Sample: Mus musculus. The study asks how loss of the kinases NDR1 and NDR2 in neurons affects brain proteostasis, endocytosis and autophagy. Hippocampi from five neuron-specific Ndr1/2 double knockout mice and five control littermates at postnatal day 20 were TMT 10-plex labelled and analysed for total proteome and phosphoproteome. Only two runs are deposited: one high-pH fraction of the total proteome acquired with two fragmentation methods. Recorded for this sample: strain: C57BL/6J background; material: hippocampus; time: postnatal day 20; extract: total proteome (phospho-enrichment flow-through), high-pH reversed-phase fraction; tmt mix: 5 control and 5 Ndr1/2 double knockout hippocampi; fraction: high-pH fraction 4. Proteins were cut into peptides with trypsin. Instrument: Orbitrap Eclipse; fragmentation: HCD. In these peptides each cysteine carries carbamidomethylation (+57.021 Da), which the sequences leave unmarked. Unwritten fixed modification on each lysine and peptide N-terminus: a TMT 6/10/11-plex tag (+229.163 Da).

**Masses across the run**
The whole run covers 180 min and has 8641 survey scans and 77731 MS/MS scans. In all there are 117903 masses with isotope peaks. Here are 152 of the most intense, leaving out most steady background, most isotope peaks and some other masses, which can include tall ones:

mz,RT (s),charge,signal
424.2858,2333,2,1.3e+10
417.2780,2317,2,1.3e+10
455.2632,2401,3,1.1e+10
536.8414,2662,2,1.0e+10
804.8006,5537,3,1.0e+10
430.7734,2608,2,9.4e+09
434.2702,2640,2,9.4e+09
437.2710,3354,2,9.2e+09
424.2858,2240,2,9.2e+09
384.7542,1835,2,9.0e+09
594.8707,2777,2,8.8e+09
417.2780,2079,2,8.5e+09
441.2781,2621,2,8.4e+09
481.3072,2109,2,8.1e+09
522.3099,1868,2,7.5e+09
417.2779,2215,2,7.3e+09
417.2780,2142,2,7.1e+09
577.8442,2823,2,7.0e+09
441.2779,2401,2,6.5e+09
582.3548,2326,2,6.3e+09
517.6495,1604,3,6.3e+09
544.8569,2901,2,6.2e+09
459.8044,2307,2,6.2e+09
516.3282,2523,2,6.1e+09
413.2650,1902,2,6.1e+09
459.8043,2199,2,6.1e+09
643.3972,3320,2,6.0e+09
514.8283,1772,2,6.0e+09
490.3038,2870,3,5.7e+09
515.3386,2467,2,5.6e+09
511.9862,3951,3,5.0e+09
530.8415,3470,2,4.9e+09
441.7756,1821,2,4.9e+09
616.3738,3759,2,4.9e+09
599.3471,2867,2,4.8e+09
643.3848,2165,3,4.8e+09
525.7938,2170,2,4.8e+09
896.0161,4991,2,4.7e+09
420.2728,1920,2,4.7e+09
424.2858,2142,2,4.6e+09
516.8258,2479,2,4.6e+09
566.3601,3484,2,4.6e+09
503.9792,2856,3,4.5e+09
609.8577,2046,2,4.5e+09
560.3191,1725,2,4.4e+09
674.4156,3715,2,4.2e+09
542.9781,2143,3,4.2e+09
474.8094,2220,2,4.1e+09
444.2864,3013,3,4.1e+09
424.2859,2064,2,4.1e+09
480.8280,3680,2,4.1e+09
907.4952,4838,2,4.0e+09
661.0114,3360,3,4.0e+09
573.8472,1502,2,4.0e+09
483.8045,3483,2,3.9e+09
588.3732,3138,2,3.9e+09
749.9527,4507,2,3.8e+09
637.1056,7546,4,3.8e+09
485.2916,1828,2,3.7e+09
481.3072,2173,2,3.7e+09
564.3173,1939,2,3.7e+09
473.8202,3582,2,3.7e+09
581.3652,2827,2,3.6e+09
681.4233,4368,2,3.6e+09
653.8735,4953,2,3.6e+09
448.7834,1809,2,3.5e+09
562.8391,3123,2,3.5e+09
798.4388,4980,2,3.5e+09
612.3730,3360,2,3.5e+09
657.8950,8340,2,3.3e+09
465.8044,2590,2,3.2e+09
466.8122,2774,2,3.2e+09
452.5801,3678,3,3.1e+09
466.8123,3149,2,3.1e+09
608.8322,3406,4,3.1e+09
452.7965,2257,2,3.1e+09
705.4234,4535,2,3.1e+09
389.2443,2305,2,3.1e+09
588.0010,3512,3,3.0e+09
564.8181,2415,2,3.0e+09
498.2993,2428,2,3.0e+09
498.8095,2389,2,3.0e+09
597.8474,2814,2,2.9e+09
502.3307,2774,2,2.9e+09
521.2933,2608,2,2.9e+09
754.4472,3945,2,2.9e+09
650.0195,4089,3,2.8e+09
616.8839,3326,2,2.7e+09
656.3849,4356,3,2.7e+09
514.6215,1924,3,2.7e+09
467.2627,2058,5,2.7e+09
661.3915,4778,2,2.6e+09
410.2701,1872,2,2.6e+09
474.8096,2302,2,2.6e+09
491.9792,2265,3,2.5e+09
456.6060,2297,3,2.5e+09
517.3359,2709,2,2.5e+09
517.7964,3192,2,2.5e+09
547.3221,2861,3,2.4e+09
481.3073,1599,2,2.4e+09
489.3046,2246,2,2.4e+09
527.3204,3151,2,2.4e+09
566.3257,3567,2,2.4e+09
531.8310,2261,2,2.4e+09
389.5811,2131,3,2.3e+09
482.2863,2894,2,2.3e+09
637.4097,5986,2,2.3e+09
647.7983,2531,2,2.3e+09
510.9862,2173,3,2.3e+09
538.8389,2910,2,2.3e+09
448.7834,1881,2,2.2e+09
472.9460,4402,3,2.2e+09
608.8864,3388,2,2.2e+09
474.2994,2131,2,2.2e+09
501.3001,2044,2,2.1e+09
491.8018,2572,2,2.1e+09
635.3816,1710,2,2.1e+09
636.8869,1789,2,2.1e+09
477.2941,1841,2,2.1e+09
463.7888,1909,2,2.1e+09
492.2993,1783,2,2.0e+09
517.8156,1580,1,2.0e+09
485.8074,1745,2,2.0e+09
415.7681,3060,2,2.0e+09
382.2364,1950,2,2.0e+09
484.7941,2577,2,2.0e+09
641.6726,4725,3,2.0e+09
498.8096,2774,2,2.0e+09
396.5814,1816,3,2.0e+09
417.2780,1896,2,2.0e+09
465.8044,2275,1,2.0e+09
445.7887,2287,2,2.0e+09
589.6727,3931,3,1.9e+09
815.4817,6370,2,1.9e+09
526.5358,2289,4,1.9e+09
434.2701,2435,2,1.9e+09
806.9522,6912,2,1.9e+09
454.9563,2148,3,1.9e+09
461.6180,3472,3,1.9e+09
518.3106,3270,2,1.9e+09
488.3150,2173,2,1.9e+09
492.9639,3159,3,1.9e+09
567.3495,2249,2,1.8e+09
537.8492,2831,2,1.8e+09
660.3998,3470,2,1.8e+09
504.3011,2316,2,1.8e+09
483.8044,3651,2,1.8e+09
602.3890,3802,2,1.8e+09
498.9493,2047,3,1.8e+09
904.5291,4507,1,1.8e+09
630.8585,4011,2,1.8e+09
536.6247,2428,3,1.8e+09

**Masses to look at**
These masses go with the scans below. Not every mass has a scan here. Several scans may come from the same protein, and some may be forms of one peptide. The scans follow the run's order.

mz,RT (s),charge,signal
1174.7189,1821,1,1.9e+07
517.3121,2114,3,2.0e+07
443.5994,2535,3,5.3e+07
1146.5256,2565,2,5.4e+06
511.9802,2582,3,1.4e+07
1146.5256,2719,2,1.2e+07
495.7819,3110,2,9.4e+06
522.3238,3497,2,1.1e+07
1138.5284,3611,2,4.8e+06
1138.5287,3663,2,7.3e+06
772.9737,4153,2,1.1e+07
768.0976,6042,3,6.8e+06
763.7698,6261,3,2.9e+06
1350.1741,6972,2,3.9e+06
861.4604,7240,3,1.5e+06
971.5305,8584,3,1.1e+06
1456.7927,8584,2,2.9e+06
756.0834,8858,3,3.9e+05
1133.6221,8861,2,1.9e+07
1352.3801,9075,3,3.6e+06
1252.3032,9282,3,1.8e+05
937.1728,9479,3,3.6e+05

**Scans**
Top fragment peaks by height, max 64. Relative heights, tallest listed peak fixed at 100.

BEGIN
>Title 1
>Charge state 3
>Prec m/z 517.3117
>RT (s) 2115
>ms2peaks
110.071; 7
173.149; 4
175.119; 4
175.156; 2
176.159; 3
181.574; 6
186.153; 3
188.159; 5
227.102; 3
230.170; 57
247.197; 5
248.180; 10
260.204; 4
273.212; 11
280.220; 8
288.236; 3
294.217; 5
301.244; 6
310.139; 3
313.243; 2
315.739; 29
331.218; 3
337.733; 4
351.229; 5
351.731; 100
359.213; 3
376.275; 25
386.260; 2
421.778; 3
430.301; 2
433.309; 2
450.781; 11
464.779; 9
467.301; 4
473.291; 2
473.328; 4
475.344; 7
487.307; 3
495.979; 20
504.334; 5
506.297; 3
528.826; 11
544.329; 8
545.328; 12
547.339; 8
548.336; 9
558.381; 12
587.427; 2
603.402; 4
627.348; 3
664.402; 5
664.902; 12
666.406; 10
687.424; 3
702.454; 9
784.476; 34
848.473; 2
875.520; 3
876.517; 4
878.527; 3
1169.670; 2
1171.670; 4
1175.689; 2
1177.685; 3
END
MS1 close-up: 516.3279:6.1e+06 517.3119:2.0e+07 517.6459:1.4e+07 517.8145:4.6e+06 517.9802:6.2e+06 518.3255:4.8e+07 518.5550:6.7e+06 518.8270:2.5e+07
Fragment assignments:
- 376.28: y1 +K
- 475.34: y2 +V
- 848.47: y5 +PEM(ox)
- 587.43: b1 +K
- 294.22: b1++
- 702.45: b2 +D
- 351.73: b2++
- 464.78: b4++ +PE
- 558.38: y3-CH4SO
- 687.42: y4-CH4SO
- 784.48: y5-CH4SO
- 495.98: prec-CH4SO+++
- 230.17: whole tag
Top candidate: KDPEM(ox)VK [99%]

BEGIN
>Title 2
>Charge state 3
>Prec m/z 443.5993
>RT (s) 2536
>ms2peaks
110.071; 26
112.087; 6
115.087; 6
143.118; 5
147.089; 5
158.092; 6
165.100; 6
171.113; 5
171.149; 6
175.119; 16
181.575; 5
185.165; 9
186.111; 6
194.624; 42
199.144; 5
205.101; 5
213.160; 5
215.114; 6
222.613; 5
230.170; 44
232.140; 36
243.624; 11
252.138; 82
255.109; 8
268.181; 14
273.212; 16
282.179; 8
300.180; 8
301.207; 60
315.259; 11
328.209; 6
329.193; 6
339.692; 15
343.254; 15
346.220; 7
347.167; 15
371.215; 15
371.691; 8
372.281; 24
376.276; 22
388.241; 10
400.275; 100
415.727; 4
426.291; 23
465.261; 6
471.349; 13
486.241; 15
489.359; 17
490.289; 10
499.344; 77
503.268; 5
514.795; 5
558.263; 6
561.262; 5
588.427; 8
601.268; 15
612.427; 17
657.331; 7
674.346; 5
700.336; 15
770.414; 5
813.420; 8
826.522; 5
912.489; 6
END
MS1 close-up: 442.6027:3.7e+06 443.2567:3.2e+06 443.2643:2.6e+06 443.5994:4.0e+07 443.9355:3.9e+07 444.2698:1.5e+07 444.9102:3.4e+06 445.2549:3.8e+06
Fragment assignments:
- 175.12: y1 +R
- 232.14: y2 +G
- 388.24: y3 +R
- 194.62: y3++
- 503.27: y4 +D
- 252.14: y4++
- 415.73: y7++ +IVD
- 465.26: y8++ +V
- 514.80: y9++ +V
- 301.21: b1 +A
- 400.28: b2 +V
- 499.34: b3 +V
- 612.43: b4 +I
- 826.52: b6 +VD
- 158.09: y1-NH3
- 215.11: y2-NH3
- 371.22: y3-NH3
- 186.11: y3-NH3++
- 486.24: y4-NH3
- 243.62: y4-NH3++
- 601.27: y5-NH3
- 700.34: y6-NH3
- 813.42: y7-NH3
- 912.49: y8-NH3
- 273.21: a1
- 372.28: a2
- 471.35: a3
- 171.15: int. VV-CO
- 185.17: int. VI-CO
- 199.14: int. VV
- 213.16: int. VI
- 112.09: imm. R-NH3
- 230.17: whole tag
Top candidate: AVVIVDDRGR [99%]

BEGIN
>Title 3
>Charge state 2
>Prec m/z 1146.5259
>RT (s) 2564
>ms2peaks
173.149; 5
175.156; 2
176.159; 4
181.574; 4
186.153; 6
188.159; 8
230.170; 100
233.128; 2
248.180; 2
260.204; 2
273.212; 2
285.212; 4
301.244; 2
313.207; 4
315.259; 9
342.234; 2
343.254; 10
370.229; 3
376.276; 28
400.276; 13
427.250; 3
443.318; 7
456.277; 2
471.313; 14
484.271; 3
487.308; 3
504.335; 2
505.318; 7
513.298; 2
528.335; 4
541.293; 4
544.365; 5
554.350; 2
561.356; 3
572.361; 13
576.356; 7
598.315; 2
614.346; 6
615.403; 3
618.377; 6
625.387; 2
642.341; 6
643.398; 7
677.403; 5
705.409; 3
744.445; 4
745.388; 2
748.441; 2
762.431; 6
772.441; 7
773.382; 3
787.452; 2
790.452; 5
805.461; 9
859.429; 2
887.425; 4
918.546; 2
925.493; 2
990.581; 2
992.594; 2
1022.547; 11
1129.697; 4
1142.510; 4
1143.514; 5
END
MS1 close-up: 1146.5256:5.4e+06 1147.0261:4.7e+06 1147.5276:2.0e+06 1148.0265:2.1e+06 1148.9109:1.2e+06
Fragment assignments:
- 376.28: y1 +K
- 504.34: y2 +Q
- 561.36: y3 +G
- 618.38: y4 +G
- 705.41: y5 +S
- 762.43: y6 +G
- 925.49: y7 +Y
- 1022.55: y8 +P
- 487.31: y2-NH3
- 370.23: b2-CH4SO
- 427.25: b3-CH4SO
- 484.27: b4-CH4SO
- 541.29: b5-CH4SO
- 642.34: b6-CH4SO
- 230.17: whole tag
Top candidate: M(ox)GGGGTM(ox)NMGDPYGSGGQK [35%]; else M(ox)GGGGTMNM(ox)GDPYGSGGQK [30%]; else MGGGGTM(ox)NM(ox)GDPYGSGGQK [20%]
The fragments leave the site open.

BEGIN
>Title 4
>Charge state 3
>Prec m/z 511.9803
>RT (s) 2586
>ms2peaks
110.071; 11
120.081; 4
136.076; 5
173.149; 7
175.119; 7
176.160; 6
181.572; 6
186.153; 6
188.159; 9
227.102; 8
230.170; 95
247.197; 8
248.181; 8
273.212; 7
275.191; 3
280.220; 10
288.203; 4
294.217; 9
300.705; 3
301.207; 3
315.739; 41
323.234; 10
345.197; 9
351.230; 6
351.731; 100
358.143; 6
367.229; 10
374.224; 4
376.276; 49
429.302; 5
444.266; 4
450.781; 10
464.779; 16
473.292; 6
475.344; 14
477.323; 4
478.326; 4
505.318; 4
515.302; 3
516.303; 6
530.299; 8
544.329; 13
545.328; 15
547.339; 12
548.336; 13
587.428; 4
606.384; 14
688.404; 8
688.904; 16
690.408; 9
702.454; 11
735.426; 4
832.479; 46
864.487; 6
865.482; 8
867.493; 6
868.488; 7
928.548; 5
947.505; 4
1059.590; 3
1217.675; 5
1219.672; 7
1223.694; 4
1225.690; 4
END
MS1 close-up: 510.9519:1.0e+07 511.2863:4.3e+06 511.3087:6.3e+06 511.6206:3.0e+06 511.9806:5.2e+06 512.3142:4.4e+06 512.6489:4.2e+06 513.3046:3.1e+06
Relative to scan 1, the neutral mass is about 15.99 Da lighter. Shared peaks include scan 1's b1, b1++, b2, b2++, b4++, y1 and y2. Moved by the same mass: that scan's y5 to 832.48.
Fragment assignments:
- 376.28: y1 +K
- 475.34: y2 +V
- 606.38: y3 +M
- 735.43: y4 +E
- 832.48: y5 +P
- 947.51: y6 +D
- 587.43: b1 +K
- 294.22: b1++
- 702.45: b2 +D
- 351.73: b2++
- 928.55: b4 +PE
- 464.78: b4++
- 1059.59: b5 +M
- 530.30: b5++
- 358.14: int. PEM
- 230.17: whole tag
Top candidate: KDPEMVK [99%]

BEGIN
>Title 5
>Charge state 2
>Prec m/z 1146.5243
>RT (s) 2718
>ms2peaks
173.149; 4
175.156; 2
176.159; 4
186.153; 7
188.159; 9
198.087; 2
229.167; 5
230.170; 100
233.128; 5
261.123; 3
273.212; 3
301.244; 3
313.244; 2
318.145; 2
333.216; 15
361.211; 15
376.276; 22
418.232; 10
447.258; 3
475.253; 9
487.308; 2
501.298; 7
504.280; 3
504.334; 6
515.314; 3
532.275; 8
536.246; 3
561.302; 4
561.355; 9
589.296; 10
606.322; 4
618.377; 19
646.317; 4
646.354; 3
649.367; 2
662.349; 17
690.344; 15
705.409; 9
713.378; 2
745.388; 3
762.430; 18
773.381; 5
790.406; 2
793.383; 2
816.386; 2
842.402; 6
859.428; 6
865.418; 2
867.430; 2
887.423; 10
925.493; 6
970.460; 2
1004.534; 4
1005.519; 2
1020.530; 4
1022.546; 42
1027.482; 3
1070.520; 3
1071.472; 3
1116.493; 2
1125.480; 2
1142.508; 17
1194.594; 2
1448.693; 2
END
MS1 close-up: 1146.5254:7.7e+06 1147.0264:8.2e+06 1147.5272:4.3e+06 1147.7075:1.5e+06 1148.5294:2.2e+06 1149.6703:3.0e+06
Fragment assignments:
- 376.28: y1 +K
- 504.33: y2 +Q
- 561.36: y3 +G
- 618.38: y4 +G
- 705.41: y5 +S
- 762.43: y6 +G
- 925.49: y7 +Y
- 1022.55: y8 +P
- 1194.59: y10 +GD
- 361.21: b1 +M
- 418.23: b2 +G
- 475.25: b3 +G
- 532.28: b4 +G
- 589.30: b5 +G
- 690.34: b6 +T
- 487.31: y2-NH3
- 1004.53: y8-H2O
- 1005.52: y8-NH3
- 773.38: b7-CH4SO
- 887.42: b8-CH4SO
- 333.22: a1
- 447.26: a3
- 504.28: a4
- 561.30: a5
- 662.35: a6
- 233.13: int. PY-CO
- 261.12: int. PY
- 318.15: int. PYG
- 230.17: whole tag
Top candidate: MGGGGTM(ox)NM(ox)GDPYGSGGQK [99%]

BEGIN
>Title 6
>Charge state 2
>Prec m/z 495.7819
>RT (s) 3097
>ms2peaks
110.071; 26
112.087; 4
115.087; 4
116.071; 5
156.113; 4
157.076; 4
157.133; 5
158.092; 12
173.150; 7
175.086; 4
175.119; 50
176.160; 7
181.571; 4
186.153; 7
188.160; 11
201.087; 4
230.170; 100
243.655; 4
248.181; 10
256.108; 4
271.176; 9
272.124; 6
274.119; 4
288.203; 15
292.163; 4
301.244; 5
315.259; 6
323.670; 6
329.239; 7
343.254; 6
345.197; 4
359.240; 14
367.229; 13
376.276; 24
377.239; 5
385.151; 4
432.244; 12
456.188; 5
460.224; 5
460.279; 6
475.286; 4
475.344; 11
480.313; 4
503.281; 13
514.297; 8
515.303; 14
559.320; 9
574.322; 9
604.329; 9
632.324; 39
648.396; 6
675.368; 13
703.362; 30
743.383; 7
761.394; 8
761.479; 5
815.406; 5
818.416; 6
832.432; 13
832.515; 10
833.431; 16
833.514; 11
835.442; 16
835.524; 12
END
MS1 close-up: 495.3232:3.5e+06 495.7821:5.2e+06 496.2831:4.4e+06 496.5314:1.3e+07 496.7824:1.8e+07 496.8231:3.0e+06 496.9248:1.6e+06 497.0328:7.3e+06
Fragment assignments:
- 175.12: y1 +R
- 288.20: y2 +L
- 359.24: y3 +A
- 559.32: y5 +AE
- 432.24: b2 +MA
- 503.28: b3 +A
- 632.32: b4 +E
- 703.36: b5 +A
- 158.09: y1-NH3
- 271.18: y2-NH3
- 475.29: a3
- 604.33: a4
- 675.37: a5
- 272.12: int. AAE
- 112.09: imm. R-NH3
- 230.17: whole tag
Top candidate: MAAEALR [65%]

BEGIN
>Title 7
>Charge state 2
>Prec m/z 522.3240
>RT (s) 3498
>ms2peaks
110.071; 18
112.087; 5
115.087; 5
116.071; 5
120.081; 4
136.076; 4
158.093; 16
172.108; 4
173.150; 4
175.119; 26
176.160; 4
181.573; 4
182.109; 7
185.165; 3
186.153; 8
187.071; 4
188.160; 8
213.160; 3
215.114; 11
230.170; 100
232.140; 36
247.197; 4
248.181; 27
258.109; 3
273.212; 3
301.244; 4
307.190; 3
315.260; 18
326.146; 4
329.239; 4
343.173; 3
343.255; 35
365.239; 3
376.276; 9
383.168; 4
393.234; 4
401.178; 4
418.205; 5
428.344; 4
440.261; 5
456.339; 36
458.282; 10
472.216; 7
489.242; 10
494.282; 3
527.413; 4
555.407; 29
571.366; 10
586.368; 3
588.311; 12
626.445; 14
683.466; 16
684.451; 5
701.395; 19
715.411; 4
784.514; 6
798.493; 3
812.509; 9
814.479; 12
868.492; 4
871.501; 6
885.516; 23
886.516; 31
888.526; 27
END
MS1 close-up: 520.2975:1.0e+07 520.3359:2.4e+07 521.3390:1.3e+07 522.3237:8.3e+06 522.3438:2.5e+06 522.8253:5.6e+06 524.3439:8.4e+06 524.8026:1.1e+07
Fragment assignments:
- 175.12: y1 +R
- 232.14: y2 +G
- 418.21: y4 +GE
- 489.24: y5 +A
- 588.31: y6 +V
- 701.40: y7 +L
- 343.26: b1 +L
- 456.34: b2 +L
- 555.41: b3 +V
- 626.45: b4 +A
- 683.47: b5 +G
- 812.51: b6 +E
- 158.09: y1-NH3
- 215.11: y2-NH3
- 343.17: y3-H2O
- 401.18: y4-NH3
- 472.22: y5-NH3
- 315.26: a1
- 428.34: a2
- 527.41: a3
- 784.51: a6
- 185.17: int. LV-CO
- 187.07: int. GE
- 213.16: int. LV
- 258.11: int. AGE
- 112.09: imm. R-NH3
- 230.17: whole tag
Top candidate: LLVAGEGR [99%]

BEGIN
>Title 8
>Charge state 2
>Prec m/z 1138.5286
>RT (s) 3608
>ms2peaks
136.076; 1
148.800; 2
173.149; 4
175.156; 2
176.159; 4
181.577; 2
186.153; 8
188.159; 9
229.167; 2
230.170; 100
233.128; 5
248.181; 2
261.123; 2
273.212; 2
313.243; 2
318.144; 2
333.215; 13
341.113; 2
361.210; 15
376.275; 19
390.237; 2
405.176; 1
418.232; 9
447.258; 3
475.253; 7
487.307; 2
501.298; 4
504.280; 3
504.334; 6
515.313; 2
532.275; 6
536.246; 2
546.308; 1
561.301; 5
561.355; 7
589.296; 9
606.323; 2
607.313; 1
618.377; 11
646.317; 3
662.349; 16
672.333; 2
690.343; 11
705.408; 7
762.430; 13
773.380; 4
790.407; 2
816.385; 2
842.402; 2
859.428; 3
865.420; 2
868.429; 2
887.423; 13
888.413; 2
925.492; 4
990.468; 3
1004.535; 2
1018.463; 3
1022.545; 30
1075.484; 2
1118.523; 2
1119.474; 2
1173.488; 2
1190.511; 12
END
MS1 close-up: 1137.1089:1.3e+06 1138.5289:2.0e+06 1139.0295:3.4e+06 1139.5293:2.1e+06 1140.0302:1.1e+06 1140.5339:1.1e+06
Relative to scan 5, this peptide measures about 15.99 Da lighter. Recurring here: scan 5's y1, y2, y3, y4, y5, y6, y7 and y8.
Fragment assignments:
- 376.28: y1 +K
- 504.33: y2 +Q
- 561.36: y3 +G
- 618.38: y4 +G
- 705.41: y5 +S
- 762.43: y6 +G
- 925.49: y7 +Y
- 1022.55: y8 +P
- 361.21: b1 +M
- 418.23: b2 +G
- 475.25: b3 +G
- 532.28: b4 +G
- 589.30: b5 +G
- 690.34: b6 +T
- 487.31: y2-NH3
- 1004.54: y8-H2O
- 672.33: b6-H2O
- 1018.46: b9-CH4SO
- 1075.48: b10-CH4SO
- 1190.51: b11-CH4SO
- 333.22: a1
- 390.24: a2
- 447.26: a3
- 504.28: a4
- 561.30: a5
- 662.35: a6
- 233.13: int. PY-CO
- 261.12: int. PY
- 318.14: int. PYG
- 405.18: int. PYGS
- 136.08: imm. Y
- 230.17: whole tag
Top candidate: MGGGGTMNM(ox)GDPYGSGGQK [55%]; else MGGGGTM(ox)NMGDPYGSGGQK [45%]
The fragments leave the site open.

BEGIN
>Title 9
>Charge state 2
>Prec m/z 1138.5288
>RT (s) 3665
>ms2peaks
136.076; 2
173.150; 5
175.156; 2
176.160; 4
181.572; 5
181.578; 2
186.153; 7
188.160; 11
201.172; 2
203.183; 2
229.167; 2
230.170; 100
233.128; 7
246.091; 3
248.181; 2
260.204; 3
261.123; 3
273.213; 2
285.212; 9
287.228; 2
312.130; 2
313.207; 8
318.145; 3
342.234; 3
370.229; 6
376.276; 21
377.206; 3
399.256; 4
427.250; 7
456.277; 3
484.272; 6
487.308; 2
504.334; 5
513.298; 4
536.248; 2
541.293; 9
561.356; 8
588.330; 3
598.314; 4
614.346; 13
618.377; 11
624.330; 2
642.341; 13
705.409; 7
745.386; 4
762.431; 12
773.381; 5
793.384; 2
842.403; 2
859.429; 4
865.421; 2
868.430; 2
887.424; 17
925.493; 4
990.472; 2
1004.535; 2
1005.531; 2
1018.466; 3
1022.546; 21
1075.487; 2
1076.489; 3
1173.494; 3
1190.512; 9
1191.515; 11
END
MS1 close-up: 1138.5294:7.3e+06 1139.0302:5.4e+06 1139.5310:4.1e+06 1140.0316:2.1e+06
Relative to scan 5, the neutral mass is about 15.99 Da lighter. Shared peaks include scan 5's y1, y2, y3, y4, y5, y6, y7 and y8.
Fragment assignments:
- 376.28: y1 +K
- 504.33: y2 +Q
- 561.36: y3 +G
- 618.38: y4 +G
- 705.41: y5 +S
- 762.43: y6 +G
- 925.49: y7 +Y
- 1022.55: y8 +P
- 377.21: b1 +M(ox)
- 487.31: y2-NH3
- 1004.54: y8-H2O
- 370.23: b2-CH4SO
- 427.25: b3-CH4SO
- 484.27: b4-CH4SO
- 541.29: b5-CH4SO
- 642.34: b6-CH4SO
- 773.38: b7-CH4SO
- 887.42: b8-CH4SO
- 1018.47: b9-CH4SO
- 1075.49: b10-CH4SO
- 1190.51: b11-CH4SO
- 318.15: int. PYG
- 136.08: imm. Y
- 230.17: whole tag
- 1005.53: y8-H2O isotope
- 1191.52: b11-CH4SO isotope
Top candidate: M(ox)GGGGTMNMGDPYGSGGQK [85%]; else MGGGGTM(ox)NMGDPYGSGGQK [5%]
The fragments leave the site open.

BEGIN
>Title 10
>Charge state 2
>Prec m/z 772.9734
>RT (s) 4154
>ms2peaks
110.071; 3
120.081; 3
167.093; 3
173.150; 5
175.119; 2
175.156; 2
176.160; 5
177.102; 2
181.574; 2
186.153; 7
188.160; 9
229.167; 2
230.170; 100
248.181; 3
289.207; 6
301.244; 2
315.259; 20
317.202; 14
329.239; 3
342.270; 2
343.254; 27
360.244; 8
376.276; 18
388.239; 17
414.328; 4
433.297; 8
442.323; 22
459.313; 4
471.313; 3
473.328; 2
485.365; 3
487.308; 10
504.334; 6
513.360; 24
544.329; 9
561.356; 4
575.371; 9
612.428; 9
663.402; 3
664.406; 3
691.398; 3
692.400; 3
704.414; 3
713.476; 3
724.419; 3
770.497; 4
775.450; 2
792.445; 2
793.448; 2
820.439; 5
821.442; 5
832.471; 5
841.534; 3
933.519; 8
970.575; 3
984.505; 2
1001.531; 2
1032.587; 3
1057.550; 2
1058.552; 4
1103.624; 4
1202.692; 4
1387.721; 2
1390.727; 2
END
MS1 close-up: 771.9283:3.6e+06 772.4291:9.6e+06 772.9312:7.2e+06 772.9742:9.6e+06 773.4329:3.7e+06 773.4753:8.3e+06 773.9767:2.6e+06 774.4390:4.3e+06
Fragment assignments:
- 376.28: y1 +K
- 504.33: y2 +Q
- 575.37: y3 +A
- 704.41: y4 +E
- 775.45: y5 +A
- 832.47: y6 +G
- 933.52: y7 +T
- 1032.59: y8 +V
- 1103.62: y9 +A
- 1202.69: y10 +V
- 343.25: b1 +I
- 442.32: b2 +V
- 513.36: b3 +A
- 612.43: b4 +V
- 713.48: b5 +T
- 770.50: b6 +G
- 841.53: b7 +A
- 970.58: b8 +E
- 487.31: y2-NH3
- 315.26: a1
- 414.33: a2
- 485.37: a3
- 230.17: whole tag
Top candidate: IVAVTGAEAQK [99%]
Likely interfering peptide: SAVGFEYQGK, 2+, precursor 772.43. Ions: b2 388.24, y2 433.30, b4 544.33, y3 561.36, b5 691.40, y4 724.42, b6 820.44, y7 1057.55

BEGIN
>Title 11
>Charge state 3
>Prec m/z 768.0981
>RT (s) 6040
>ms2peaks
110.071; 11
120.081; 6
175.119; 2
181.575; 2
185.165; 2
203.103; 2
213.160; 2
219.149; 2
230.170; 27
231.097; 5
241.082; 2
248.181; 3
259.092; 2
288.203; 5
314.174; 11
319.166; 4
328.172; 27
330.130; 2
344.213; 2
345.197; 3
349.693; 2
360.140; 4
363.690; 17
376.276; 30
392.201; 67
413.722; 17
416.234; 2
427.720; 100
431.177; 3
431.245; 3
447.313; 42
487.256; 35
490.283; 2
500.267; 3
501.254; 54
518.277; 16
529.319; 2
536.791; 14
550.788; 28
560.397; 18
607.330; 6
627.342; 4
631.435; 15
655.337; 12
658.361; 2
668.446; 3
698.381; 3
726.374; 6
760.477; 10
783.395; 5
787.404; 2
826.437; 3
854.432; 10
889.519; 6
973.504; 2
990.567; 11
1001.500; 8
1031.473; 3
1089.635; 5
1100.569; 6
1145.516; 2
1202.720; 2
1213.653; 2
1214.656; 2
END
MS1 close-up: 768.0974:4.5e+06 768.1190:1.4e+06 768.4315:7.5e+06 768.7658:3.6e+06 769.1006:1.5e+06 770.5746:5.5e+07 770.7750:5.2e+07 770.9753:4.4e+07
Fragment assignments:
- 376.28: y1 +K
- 447.31: y2 +A
- 560.40: y3 +I
- 631.44: y4 +A
- 760.48: y5 +E
- 889.52: y6 +E
- 990.57: y7 +T
- 1089.64: y8 +V
- 1202.72: y9 +I
- 344.21: b1 +N
- 431.25: b2 +S
- 518.28: b3 +S
- 655.34: b4 +H
- 328.17: b4++
- 726.37: b5 +A
- 363.69: b5++
- 783.40: b6 +G
- 392.20: b6++
- 854.43: b7 +A
- 427.72: b7++
- 1001.50: b8 +F
- 501.25: b8++
- 1100.57: b9 +V
- 550.79: b9++
- 1213.65: b10 +I
- 607.33: b10++
- 500.27: b3-H2O
- 319.17: b4-H2O++
- 698.38: b12-H2O++
- 490.28: a3
- 627.34: a4
- 826.44: a7
- 973.50: a8
- 185.17: int. VI-CO
- 203.10: int. TE-CO
- 213.16: int. VI
- 231.10: int. TE
- 241.08: int. EE-H2O
- 259.09: int. EE
- 330.13: int. EEA
- 360.14: int. TEE
- 431.18: int. TEEA
- 110.07: imm. H
- 120.08: imm. F
- 230.17: whole tag
- 1214.66: b10 isotope
Top candidate: NSSHAGAFVIVTEEAIAK [99%]

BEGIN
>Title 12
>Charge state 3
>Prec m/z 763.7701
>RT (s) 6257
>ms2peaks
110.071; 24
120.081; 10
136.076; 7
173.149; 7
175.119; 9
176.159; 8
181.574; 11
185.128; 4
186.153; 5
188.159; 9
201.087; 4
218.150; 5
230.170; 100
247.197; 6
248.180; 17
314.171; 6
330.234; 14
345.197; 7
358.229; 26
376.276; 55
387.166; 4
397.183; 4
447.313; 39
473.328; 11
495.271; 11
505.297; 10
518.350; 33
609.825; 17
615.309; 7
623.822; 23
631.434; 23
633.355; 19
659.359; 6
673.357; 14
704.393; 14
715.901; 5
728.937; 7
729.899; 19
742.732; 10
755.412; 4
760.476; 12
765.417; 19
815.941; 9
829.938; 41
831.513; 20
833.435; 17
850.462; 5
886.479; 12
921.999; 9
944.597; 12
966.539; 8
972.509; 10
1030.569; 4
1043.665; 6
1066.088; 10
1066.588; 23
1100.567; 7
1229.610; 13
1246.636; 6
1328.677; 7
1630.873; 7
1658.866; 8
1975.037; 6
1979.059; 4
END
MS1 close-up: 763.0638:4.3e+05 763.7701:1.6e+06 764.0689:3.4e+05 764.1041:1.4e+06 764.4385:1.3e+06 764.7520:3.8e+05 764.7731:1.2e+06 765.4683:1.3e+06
Fragment assignments:
- 376.28: y1 +K
- 447.31: y2 +A
- 518.35: y3 +A
- 631.43: y4 +L
- 760.48: y5 +E
- 831.51: y6 +A
- 944.60: y7 +L
- 1043.67: y8 +V
- 728.94: y11++ +RQE
- 966.54: y15++
- 358.23: b1 +Q
- 505.30: b2 +F
- 633.36: b3 +Q
- 704.39: b4 +A
- 833.44: b5 +E
- 495.27: b6++ +R
- 1246.64: b8 +QE
- 623.82: b8++
- 673.36: b9++ +V
- 729.90: b10++ +L
- 765.42: b11++ +A
- 1658.87: b12 +E
- 829.94: b12++
- 886.48: b13++ +L
- 922.00: b14++ +A
- 972.51: b6-NH3
- 1100.57: b7-NH3
- 1229.61: b8-NH3
- 615.31: b8-NH3++
- 1328.68: b9-NH3
- 330.23: a1
- 1630.87: a12
- 185.13: int. LA
- 201.09: int. AE
- 314.17: int. LAE
- 120.08: imm. F
- 230.17: whole tag
Top candidate: QFQAERQEVLAELAAK [99%]

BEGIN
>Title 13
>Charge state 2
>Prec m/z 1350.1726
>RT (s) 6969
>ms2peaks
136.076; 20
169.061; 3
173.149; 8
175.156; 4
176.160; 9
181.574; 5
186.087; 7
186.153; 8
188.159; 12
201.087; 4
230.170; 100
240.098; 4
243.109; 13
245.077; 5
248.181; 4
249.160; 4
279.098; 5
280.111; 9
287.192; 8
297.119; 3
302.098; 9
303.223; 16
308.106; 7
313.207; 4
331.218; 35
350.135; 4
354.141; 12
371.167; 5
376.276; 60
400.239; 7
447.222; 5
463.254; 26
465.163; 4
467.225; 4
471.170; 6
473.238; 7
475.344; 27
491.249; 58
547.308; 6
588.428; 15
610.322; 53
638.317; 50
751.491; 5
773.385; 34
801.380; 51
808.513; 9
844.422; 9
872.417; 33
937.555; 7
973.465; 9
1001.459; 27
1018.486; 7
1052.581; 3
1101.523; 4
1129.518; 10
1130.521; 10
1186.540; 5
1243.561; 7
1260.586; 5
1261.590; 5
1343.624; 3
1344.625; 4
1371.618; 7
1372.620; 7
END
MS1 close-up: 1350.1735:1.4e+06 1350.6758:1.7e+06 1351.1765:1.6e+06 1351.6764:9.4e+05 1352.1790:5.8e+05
Fragment assignments:
- 376.28: y1 +K
- 475.34: y2 +V
- 588.43: y3 +L
- 751.49: y4 +Y
- 808.51: y5 +G
- 937.56: y6 +E
- 1052.58: y7 +D
- 331.22: b1 +T
- 491.25: b2 +C
- 638.32: b3 +F
- 801.38: b4 +Y
- 872.42: b5 +A
- 1001.46: b6 +E
- 1129.52: b7 +Q
- 1186.54: b8 +G
- 1243.56: b9 +G
- 1371.62: b10 +Q
- 473.24: b2-H2O
- 303.22: a1
- 463.25: a2
- 610.32: a3
- 773.39: a4
- 844.42: a5
- 973.47: a6
- 1101.52: a7
- 1343.62: a10
- 186.09: int. QG
- 201.09: int. AE
- 243.11: int. QGG
- 245.08: int. DE
- 279.10: int. YD
- 280.11: int. CF-CO
- 302.10: int. DEG
- 308.11: int. CF
- 350.14: int. EGY
- 371.17: int. QGGQ
- 465.16: int. YDEG
- 471.17: int. CFY
- 136.08: imm. Y
- 230.17: whole tag
- 1130.52: b7 isotope
- 1344.63: a10 isotope
- 1372.62: b10 isotope
Top candidate: TCFYAEQGGQIYDEGYLVK [99%]

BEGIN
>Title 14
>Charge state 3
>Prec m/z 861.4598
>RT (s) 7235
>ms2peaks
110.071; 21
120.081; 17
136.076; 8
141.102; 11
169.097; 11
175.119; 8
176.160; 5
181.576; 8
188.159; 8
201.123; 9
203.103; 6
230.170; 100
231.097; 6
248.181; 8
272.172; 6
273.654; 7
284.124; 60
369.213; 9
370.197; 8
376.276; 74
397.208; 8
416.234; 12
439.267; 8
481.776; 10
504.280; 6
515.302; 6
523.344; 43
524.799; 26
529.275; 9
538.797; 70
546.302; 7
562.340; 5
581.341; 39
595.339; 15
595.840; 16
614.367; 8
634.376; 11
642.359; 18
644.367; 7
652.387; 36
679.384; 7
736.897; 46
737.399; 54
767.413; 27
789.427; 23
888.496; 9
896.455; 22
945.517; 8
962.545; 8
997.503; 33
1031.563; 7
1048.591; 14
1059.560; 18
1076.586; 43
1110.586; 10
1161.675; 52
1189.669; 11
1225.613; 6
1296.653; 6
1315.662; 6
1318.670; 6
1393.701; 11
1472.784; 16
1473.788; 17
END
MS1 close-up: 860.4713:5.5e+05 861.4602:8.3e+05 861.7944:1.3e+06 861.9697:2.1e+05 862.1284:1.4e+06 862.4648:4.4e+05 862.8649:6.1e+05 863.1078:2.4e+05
Fragment assignments:
- 376.28: y1 +K
- 523.34: y2 +F
- 652.39: y3 +E
- 767.41: y4 +D
- 896.46: y5 +E
- 997.50: y6 +T
- 1110.59: y7 +I
- 1225.61: y8 +D
- 1296.65: y9 +A
- 1393.70: y10 +P
- 546.30: b2 +CR
- 273.65: b2++
- 962.55: b6
- 481.78: b6++
- 1076.59: b7 +N
- 538.80: b7++
- 1189.67: b8 +L
- 595.34: b8++
- 679.38: b10++ +PA
- 1472.78: b11 +D
- 736.90: b11++
- 634.38: y3-H2O
- 529.28: b2-NH3
- 642.36: b3-NH3
- 789.43: b4-NH3
- 888.50: b5-NH3
- 945.52: b6-NH3
- 1059.56: b7-NH3
- 1048.59: a7
- 1161.68: a8
- 141.10: int. PA-CO
- 169.10: int. PA
- 203.10: int. TE-CO
- 231.10: int. TE
- 284.12: int. PAD
- 397.21: int. LPAD
- 120.08: imm. F
- 230.17: whole tag
- 595.84: b8++ isotope
- 737.40: b11++ isotope
- 1473.79: b11 isotope
Top candidate: CRLFVGNLPADITEDEFK [99%]

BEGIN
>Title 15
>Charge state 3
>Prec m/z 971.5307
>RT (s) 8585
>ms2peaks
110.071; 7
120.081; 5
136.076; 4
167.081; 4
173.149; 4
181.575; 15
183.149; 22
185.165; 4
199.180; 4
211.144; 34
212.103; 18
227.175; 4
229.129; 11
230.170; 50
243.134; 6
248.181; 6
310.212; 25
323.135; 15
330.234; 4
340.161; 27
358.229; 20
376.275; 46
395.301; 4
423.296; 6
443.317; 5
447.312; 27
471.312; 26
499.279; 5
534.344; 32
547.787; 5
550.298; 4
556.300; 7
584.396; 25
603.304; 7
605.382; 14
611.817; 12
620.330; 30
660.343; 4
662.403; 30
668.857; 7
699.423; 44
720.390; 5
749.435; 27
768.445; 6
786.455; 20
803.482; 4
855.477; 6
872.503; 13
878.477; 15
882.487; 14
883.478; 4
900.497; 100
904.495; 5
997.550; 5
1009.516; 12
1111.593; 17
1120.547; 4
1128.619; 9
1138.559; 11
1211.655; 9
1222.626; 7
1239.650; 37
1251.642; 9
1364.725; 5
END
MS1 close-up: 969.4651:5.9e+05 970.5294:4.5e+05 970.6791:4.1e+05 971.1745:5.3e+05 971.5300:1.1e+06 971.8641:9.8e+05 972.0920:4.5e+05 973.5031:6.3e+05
Fragment assignments:
- 376.28: y1 +K
- 447.31: y2 +A
- 534.34: y3 +S
- 605.38: y4 +A
- 662.40: y5 +G
- 749.44: y6 +S
- 878.48: y7 +E
- 1009.52: y8 +M
- 1138.56: y9 +E
- 1251.64: y10 +L
- 1364.73: y11 +I
- 358.23: b1 +Q
- 471.31: b2 +L
- 584.40: b3 +I
- 699.42: b4 +D
- 786.46: b5 +S
- 900.50: b6 +N
- 997.55: b7 +P
- 1111.59: b8 +N
- 1239.65: b9 +Q
- 1120.55: y9-H2O
- 768.45: b5-H2O
- 882.49: b6-H2O
- 883.48: b6-NH3
- 1222.63: b9-NH3
- 330.23: a1
- 443.32: a2
- 872.50: a6
- 1211.66: a9
- 183.15: int. PL-CO
- 199.18: int. LI-CO
- 211.14: int. PL
- 212.10: int. NP
- 227.18: int. LI
- 243.13: int. LE
- 310.21: int. PLV
- 340.16: int. PNQ
- 423.30: int. PLVI
- 550.30: int. PNQPL
- 230.17: whole tag
Top candidate: QLIDSNPNQPLVILEMESGASAK [99%]

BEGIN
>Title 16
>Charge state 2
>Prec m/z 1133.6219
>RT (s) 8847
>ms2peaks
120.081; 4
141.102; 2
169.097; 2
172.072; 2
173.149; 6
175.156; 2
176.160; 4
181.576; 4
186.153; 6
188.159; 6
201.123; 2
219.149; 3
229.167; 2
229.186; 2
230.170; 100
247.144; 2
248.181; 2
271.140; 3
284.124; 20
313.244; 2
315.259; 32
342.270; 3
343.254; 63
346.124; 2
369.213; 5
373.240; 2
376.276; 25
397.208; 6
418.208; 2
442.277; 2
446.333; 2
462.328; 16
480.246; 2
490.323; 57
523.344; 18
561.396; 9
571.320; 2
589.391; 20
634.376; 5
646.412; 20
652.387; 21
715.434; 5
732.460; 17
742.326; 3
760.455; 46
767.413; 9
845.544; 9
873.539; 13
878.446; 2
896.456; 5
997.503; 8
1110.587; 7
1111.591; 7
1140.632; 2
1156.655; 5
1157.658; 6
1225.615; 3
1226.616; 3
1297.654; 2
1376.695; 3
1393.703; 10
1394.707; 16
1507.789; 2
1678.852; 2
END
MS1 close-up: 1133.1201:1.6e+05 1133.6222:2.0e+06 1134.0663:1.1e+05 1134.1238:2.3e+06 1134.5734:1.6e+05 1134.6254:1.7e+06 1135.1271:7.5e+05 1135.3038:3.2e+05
Relative to scan 14, this peptide measures about 316.13 Da lighter. Recurring here: that scan's y2, y3, y4, y5, y6, y7, y8 and y10. Shifted by that mass: scan 14's b6 to 646.41 (b4 here), b7 to 760.46 (b5 here), b8 to 873.54 (b6 here), b11 to 1156.66 (b9 here).
Fragment assignments:
- 376.28: y1 +K
- 523.34: y2 +F
- 652.39: y3 +E
- 767.41: y4 +D
- 896.46: y5 +E
- 997.50: y6 +T
- 1110.59: y7 +I
- 1225.62: y8 +D
- 1393.70: y10 +PA
- 343.25: b1 +L
- 490.32: b2 +F
- 589.39: b3 +V
- 646.41: b4 +G
- 760.46: b5 +N
- 873.54: b6 +L
- 1156.66: b9 +PAD
- 634.38: y3-H2O
- 878.45: y5-H2O
- 315.26: a1
- 462.33: a2
- 561.40: a3
- 732.46: a5
- 845.54: a6
- 141.10: int. PA-CO
- 169.10: int. PA
- 172.07: int. GN
- 219.15: int. FV-CO
- 247.14: int. FV
- 271.14: int. VGN
- 284.12: int. PAD
- 346.12: int. TED
- 397.21: int. LPAD
- 418.21: int. FVGN
- 120.08: imm. F
- 230.17: whole tag
- 1111.59: y7 isotope
- 1157.66: b9 isotope
- 1226.62: y8 isotope
- 1394.71: y10 isotope
Top candidate: LFVGNLPADITEDEFK [99%]

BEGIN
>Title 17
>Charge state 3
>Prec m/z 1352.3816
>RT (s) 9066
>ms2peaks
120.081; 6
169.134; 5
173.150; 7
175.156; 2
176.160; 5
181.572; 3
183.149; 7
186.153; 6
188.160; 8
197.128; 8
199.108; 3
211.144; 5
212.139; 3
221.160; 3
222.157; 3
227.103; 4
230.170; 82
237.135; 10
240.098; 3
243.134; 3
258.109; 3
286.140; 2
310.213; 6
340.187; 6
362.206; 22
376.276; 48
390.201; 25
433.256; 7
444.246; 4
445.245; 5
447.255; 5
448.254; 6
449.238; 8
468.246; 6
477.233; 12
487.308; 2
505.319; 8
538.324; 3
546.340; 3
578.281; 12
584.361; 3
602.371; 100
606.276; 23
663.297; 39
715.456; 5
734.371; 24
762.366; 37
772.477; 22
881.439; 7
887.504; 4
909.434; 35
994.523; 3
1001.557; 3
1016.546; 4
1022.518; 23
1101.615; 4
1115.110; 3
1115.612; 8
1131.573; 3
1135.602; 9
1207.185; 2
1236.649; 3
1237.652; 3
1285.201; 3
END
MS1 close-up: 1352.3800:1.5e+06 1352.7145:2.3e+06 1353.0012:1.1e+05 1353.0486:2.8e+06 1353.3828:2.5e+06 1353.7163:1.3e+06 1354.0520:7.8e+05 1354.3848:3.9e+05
Fragment assignments:
- 376.28: y1 +K
- 505.32: y2 +E
- 602.37: y3 +P
- 715.46: y4 +L
- 772.48: y5 +G
- 887.50: y6 +D
- 1016.55: y7 +E
- 1131.57: y8 +D
- 390.20: b1 +C
- 477.23: b2 +S
- 606.28: b3 +E
- 663.30: b4 +G
- 762.37: b5 +V
- 909.43: b6 +F
- 1022.52: b7 +L
- 1135.60: b8 +L
- 1236.65: b9 +T
- 1115.11: b18++
- 487.31: y2-H2O
- 584.36: y3-H2O
- 362.21: a1
- 449.24: a2
- 578.28: a3
- 734.37: a5
- 881.44: a6
- 994.52: a7
- 169.13: int. PV-CO
- 183.15: int. PL-CO
- 197.13: int. PV
- 199.11: int. TP
- 211.14: int. PL
- 227.10: int. EP
- 240.10: int. EQ-H2O
- 243.13: int. LE
- 258.11: int. EQ
- 286.14: int. EGV
- 310.21: int. PVI
- 340.19: int. EPL
- 468.25: int. PLEQ
- 538.32: int. PVIVE
- 120.08: imm. F
- 230.17: whole tag
- 1115.61: b18++ isotope
- 1237.65: b9 isotope
Top candidate: CSEGVFLLTTTPRPVIVEPLEQLDDEDGLPEK [99%]

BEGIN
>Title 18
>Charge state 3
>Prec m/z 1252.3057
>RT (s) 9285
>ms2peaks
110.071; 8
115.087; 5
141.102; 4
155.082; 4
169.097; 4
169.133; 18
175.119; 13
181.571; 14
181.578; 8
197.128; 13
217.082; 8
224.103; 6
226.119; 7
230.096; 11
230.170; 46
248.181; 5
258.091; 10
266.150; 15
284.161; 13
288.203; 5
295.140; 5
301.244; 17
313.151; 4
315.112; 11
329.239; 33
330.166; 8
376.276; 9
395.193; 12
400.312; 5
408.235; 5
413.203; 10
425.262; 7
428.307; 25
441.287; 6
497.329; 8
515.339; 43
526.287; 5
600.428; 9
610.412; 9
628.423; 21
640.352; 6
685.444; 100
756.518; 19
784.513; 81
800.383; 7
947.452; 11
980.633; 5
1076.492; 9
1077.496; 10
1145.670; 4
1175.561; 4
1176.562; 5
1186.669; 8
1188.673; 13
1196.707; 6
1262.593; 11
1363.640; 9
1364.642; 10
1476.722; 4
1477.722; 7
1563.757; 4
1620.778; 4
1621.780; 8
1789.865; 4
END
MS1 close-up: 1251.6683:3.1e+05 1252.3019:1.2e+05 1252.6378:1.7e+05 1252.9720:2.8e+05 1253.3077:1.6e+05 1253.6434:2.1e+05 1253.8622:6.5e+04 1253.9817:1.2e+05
Fragment assignments:
- 175.12: y1 +R
- 288.20: y2 +L
- 425.26: y3 +H
- 640.35: y6 +GGT
- 800.38: y7 +C
- 947.45: y8 +F
- 1076.49: y9 +E
- 1175.56: y10 +V
- 1262.59: y11 +S
- 1363.64: y12 +T
- 1476.72: y13 +L
- 1563.76: y14 +S
- 1620.78: y15 +G
- 329.24: b1 +V
- 428.31: b2 +V
- 515.34: b3 +S
- 628.42: b4 +I
- 685.44: b5 +G
- 784.51: b6 +V
- 980.63: b8 +PV
- 1196.71: b10 +SE
- 408.24: y3-NH3
- 497.33: b3-H2O
- 610.41: b4-H2O
- 301.24: a1
- 400.31: a2
- 600.43: a4
- 756.52: a6
- 141.10: int. PA-CO
- 155.08: int. GP
- 169.10: int. PA
- 169.13: int. VP-CO
- 197.13: int. VP
- 217.08: int. SE
- 226.12: int. GPA
- 230.10: int. PC-CO
- 258.09: int. PC
- 266.15: int. PVS-H2O
- 284.16: int. PVS
- 313.15: int. PAGS
- 315.11: int. PCG
- 330.17: int. SEL
- 413.20: int. PVSE
- 526.29: int. PVSEL
- 110.07: imm. H
- 230.17: whole tag
- 1077.50: y9 isotope
- 1176.56: y10 isotope
- 1364.64: y12 isotope
- 1477.72: y13 isotope
- 1621.78: y15 isotope
Top candidate: VVSIGVPVSELLDDPCGPAGSLTSVEFCGGTHLR [99%]

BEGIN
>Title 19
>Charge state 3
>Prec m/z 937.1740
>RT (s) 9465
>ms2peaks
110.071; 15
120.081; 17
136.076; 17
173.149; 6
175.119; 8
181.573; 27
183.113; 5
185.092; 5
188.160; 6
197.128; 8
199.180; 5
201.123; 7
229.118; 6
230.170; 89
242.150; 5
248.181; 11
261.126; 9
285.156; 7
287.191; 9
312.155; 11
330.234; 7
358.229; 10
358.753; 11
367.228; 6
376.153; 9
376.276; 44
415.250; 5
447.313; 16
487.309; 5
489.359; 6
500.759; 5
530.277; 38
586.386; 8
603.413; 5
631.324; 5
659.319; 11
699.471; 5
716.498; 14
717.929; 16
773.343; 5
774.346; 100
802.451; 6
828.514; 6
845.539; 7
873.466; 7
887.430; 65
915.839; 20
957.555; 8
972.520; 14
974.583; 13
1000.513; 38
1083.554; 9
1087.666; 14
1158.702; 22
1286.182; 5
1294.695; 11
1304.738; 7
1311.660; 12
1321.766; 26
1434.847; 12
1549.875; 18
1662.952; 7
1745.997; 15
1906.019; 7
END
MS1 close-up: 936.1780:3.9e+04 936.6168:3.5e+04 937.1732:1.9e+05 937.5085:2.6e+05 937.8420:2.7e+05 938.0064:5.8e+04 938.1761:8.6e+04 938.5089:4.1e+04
Fragment assignments:
- 376.28: y1 +K
- 447.31: y2 +A
- 603.41: y3 +R
- 716.50: y4 +L
- 358.75: y4++
- 845.54: y5 +E
- 974.58: y6 +E
- 1087.67: y7 +I
- 1158.70: y8 +A
- 1321.77: y9 +Y
- 1434.85: y10 +I
- 717.93: y10++
- 1549.88: y11 +D
- 1662.95: y12 +L
- 287.19: b1 +G
- 358.23: b2 +A
- 415.25: b3 +G
- 530.28: b4 +D
- 659.32: b5 +E
- 774.35: b6 +D
- 887.43: b7 +L
- 1000.51: b8 +I
- 586.39: y3-NH3
- 699.47: y4-NH3
- 828.51: y5-NH3
- 957.56: y6-NH3
- 1304.74: y9-NH3
- 1746.00: y13-CH4SO
- 1083.55: b9-CH4SO
- 1311.66: b11-CH4SO
- 330.23: a2
- 631.32: a5
- 972.52: a8
- 915.84: prec-CH4SO+++
- 201.12: int. DL-CO
- 229.12: int. DL
- 261.13: int. IM(ox)
- 376.15: int. M(ox)LD
- 136.08: imm. Y
- 230.17: whole tag
Top candidate: GAGDEDLIM(ox)LDIYAIEELRAK [99%]

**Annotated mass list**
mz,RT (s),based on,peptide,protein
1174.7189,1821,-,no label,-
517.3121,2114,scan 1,KDPEM(ox)VK,Aars1
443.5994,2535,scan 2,AVVIVDDRGR,Sfpq (or a close relative)
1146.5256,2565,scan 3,M(ox)GGGGTM(ox)NMGDPYGSGGQK (site uncertain),Sfpq
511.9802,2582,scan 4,KDPEMVK,Aars1
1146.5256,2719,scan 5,MGGGGTM(ox)NM(ox)GDPYGSGGQK,Sfpq
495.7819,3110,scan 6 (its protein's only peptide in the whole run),MAAEALR (uncertain),"Myh2 (or a close relative), if the peptide is right (rests on one peptide)"
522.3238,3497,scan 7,LLVAGEGR,Gpt
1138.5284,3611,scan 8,MGGGGTMNM(ox)GDPYGSGGQK (site uncertain),Sfpq
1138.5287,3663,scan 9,M(ox)GGGGTMNMGDPYGSGGQK (site uncertain),Sfpq
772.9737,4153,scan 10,IVAVTGAEAQK,Aars1
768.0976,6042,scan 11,NSSHAGAFVIVTEEAIAK,Aars1
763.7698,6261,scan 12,QFQAERQEVLAELAAK,Gpt
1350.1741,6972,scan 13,TCFYAEQGGQIYDEGYLVK,Aars1
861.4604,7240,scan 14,CRLFVGNLPADITEDEFK,Sfpq
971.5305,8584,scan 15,QLIDSNPNQPLVILEMESGASAK,Aars1
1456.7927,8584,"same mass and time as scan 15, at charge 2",QLIDSNPNQPLVILEMESGASAK,Aars1
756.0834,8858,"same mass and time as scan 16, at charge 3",LFVGNLPADITEDEFK,Sfpq
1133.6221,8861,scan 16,LFVGNLPADITEDEFK,Sfpq
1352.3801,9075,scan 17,CSEGVFLLTTTPRPVIVEPLEQLDDEDGLPEK,Sfpq
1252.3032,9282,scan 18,VVSIGVPVSELLDDPCGPAGSLTSVEFCGGTHLR,Aars1
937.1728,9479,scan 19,GAGDEDLIM(ox)LDIYAIEELRAK,Aars1

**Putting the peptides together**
- Scans 1, 4, 10, 11, 13, 15, 18 and 19: 7 peptides of Alanine--tRNA ligase, cytoplasmic (Aars1, Q8BGQ7). These scans cover residues 366-372, 456-476, 532-550, 696-747, 752-762 and 847-869 of its 968 residues.
- Scans 2, 3, 5, 8, 9, 14, 16 and 17: 5 peptides of Splicing factor, proline- and glutamine-rich (Sfpq, Q8VIJ6). These scans cover residues 289-306, 392-401, 423-454 and 604-622 of its 699 residues. 1 of the peptides could also come from a close relative.
- Scans 7 and 12: 2 peptides of Alanine aminotransferase 1 (Gpt, Q8QZR5). These scans cover residues 170-177 and 374-389 of its 496 residues.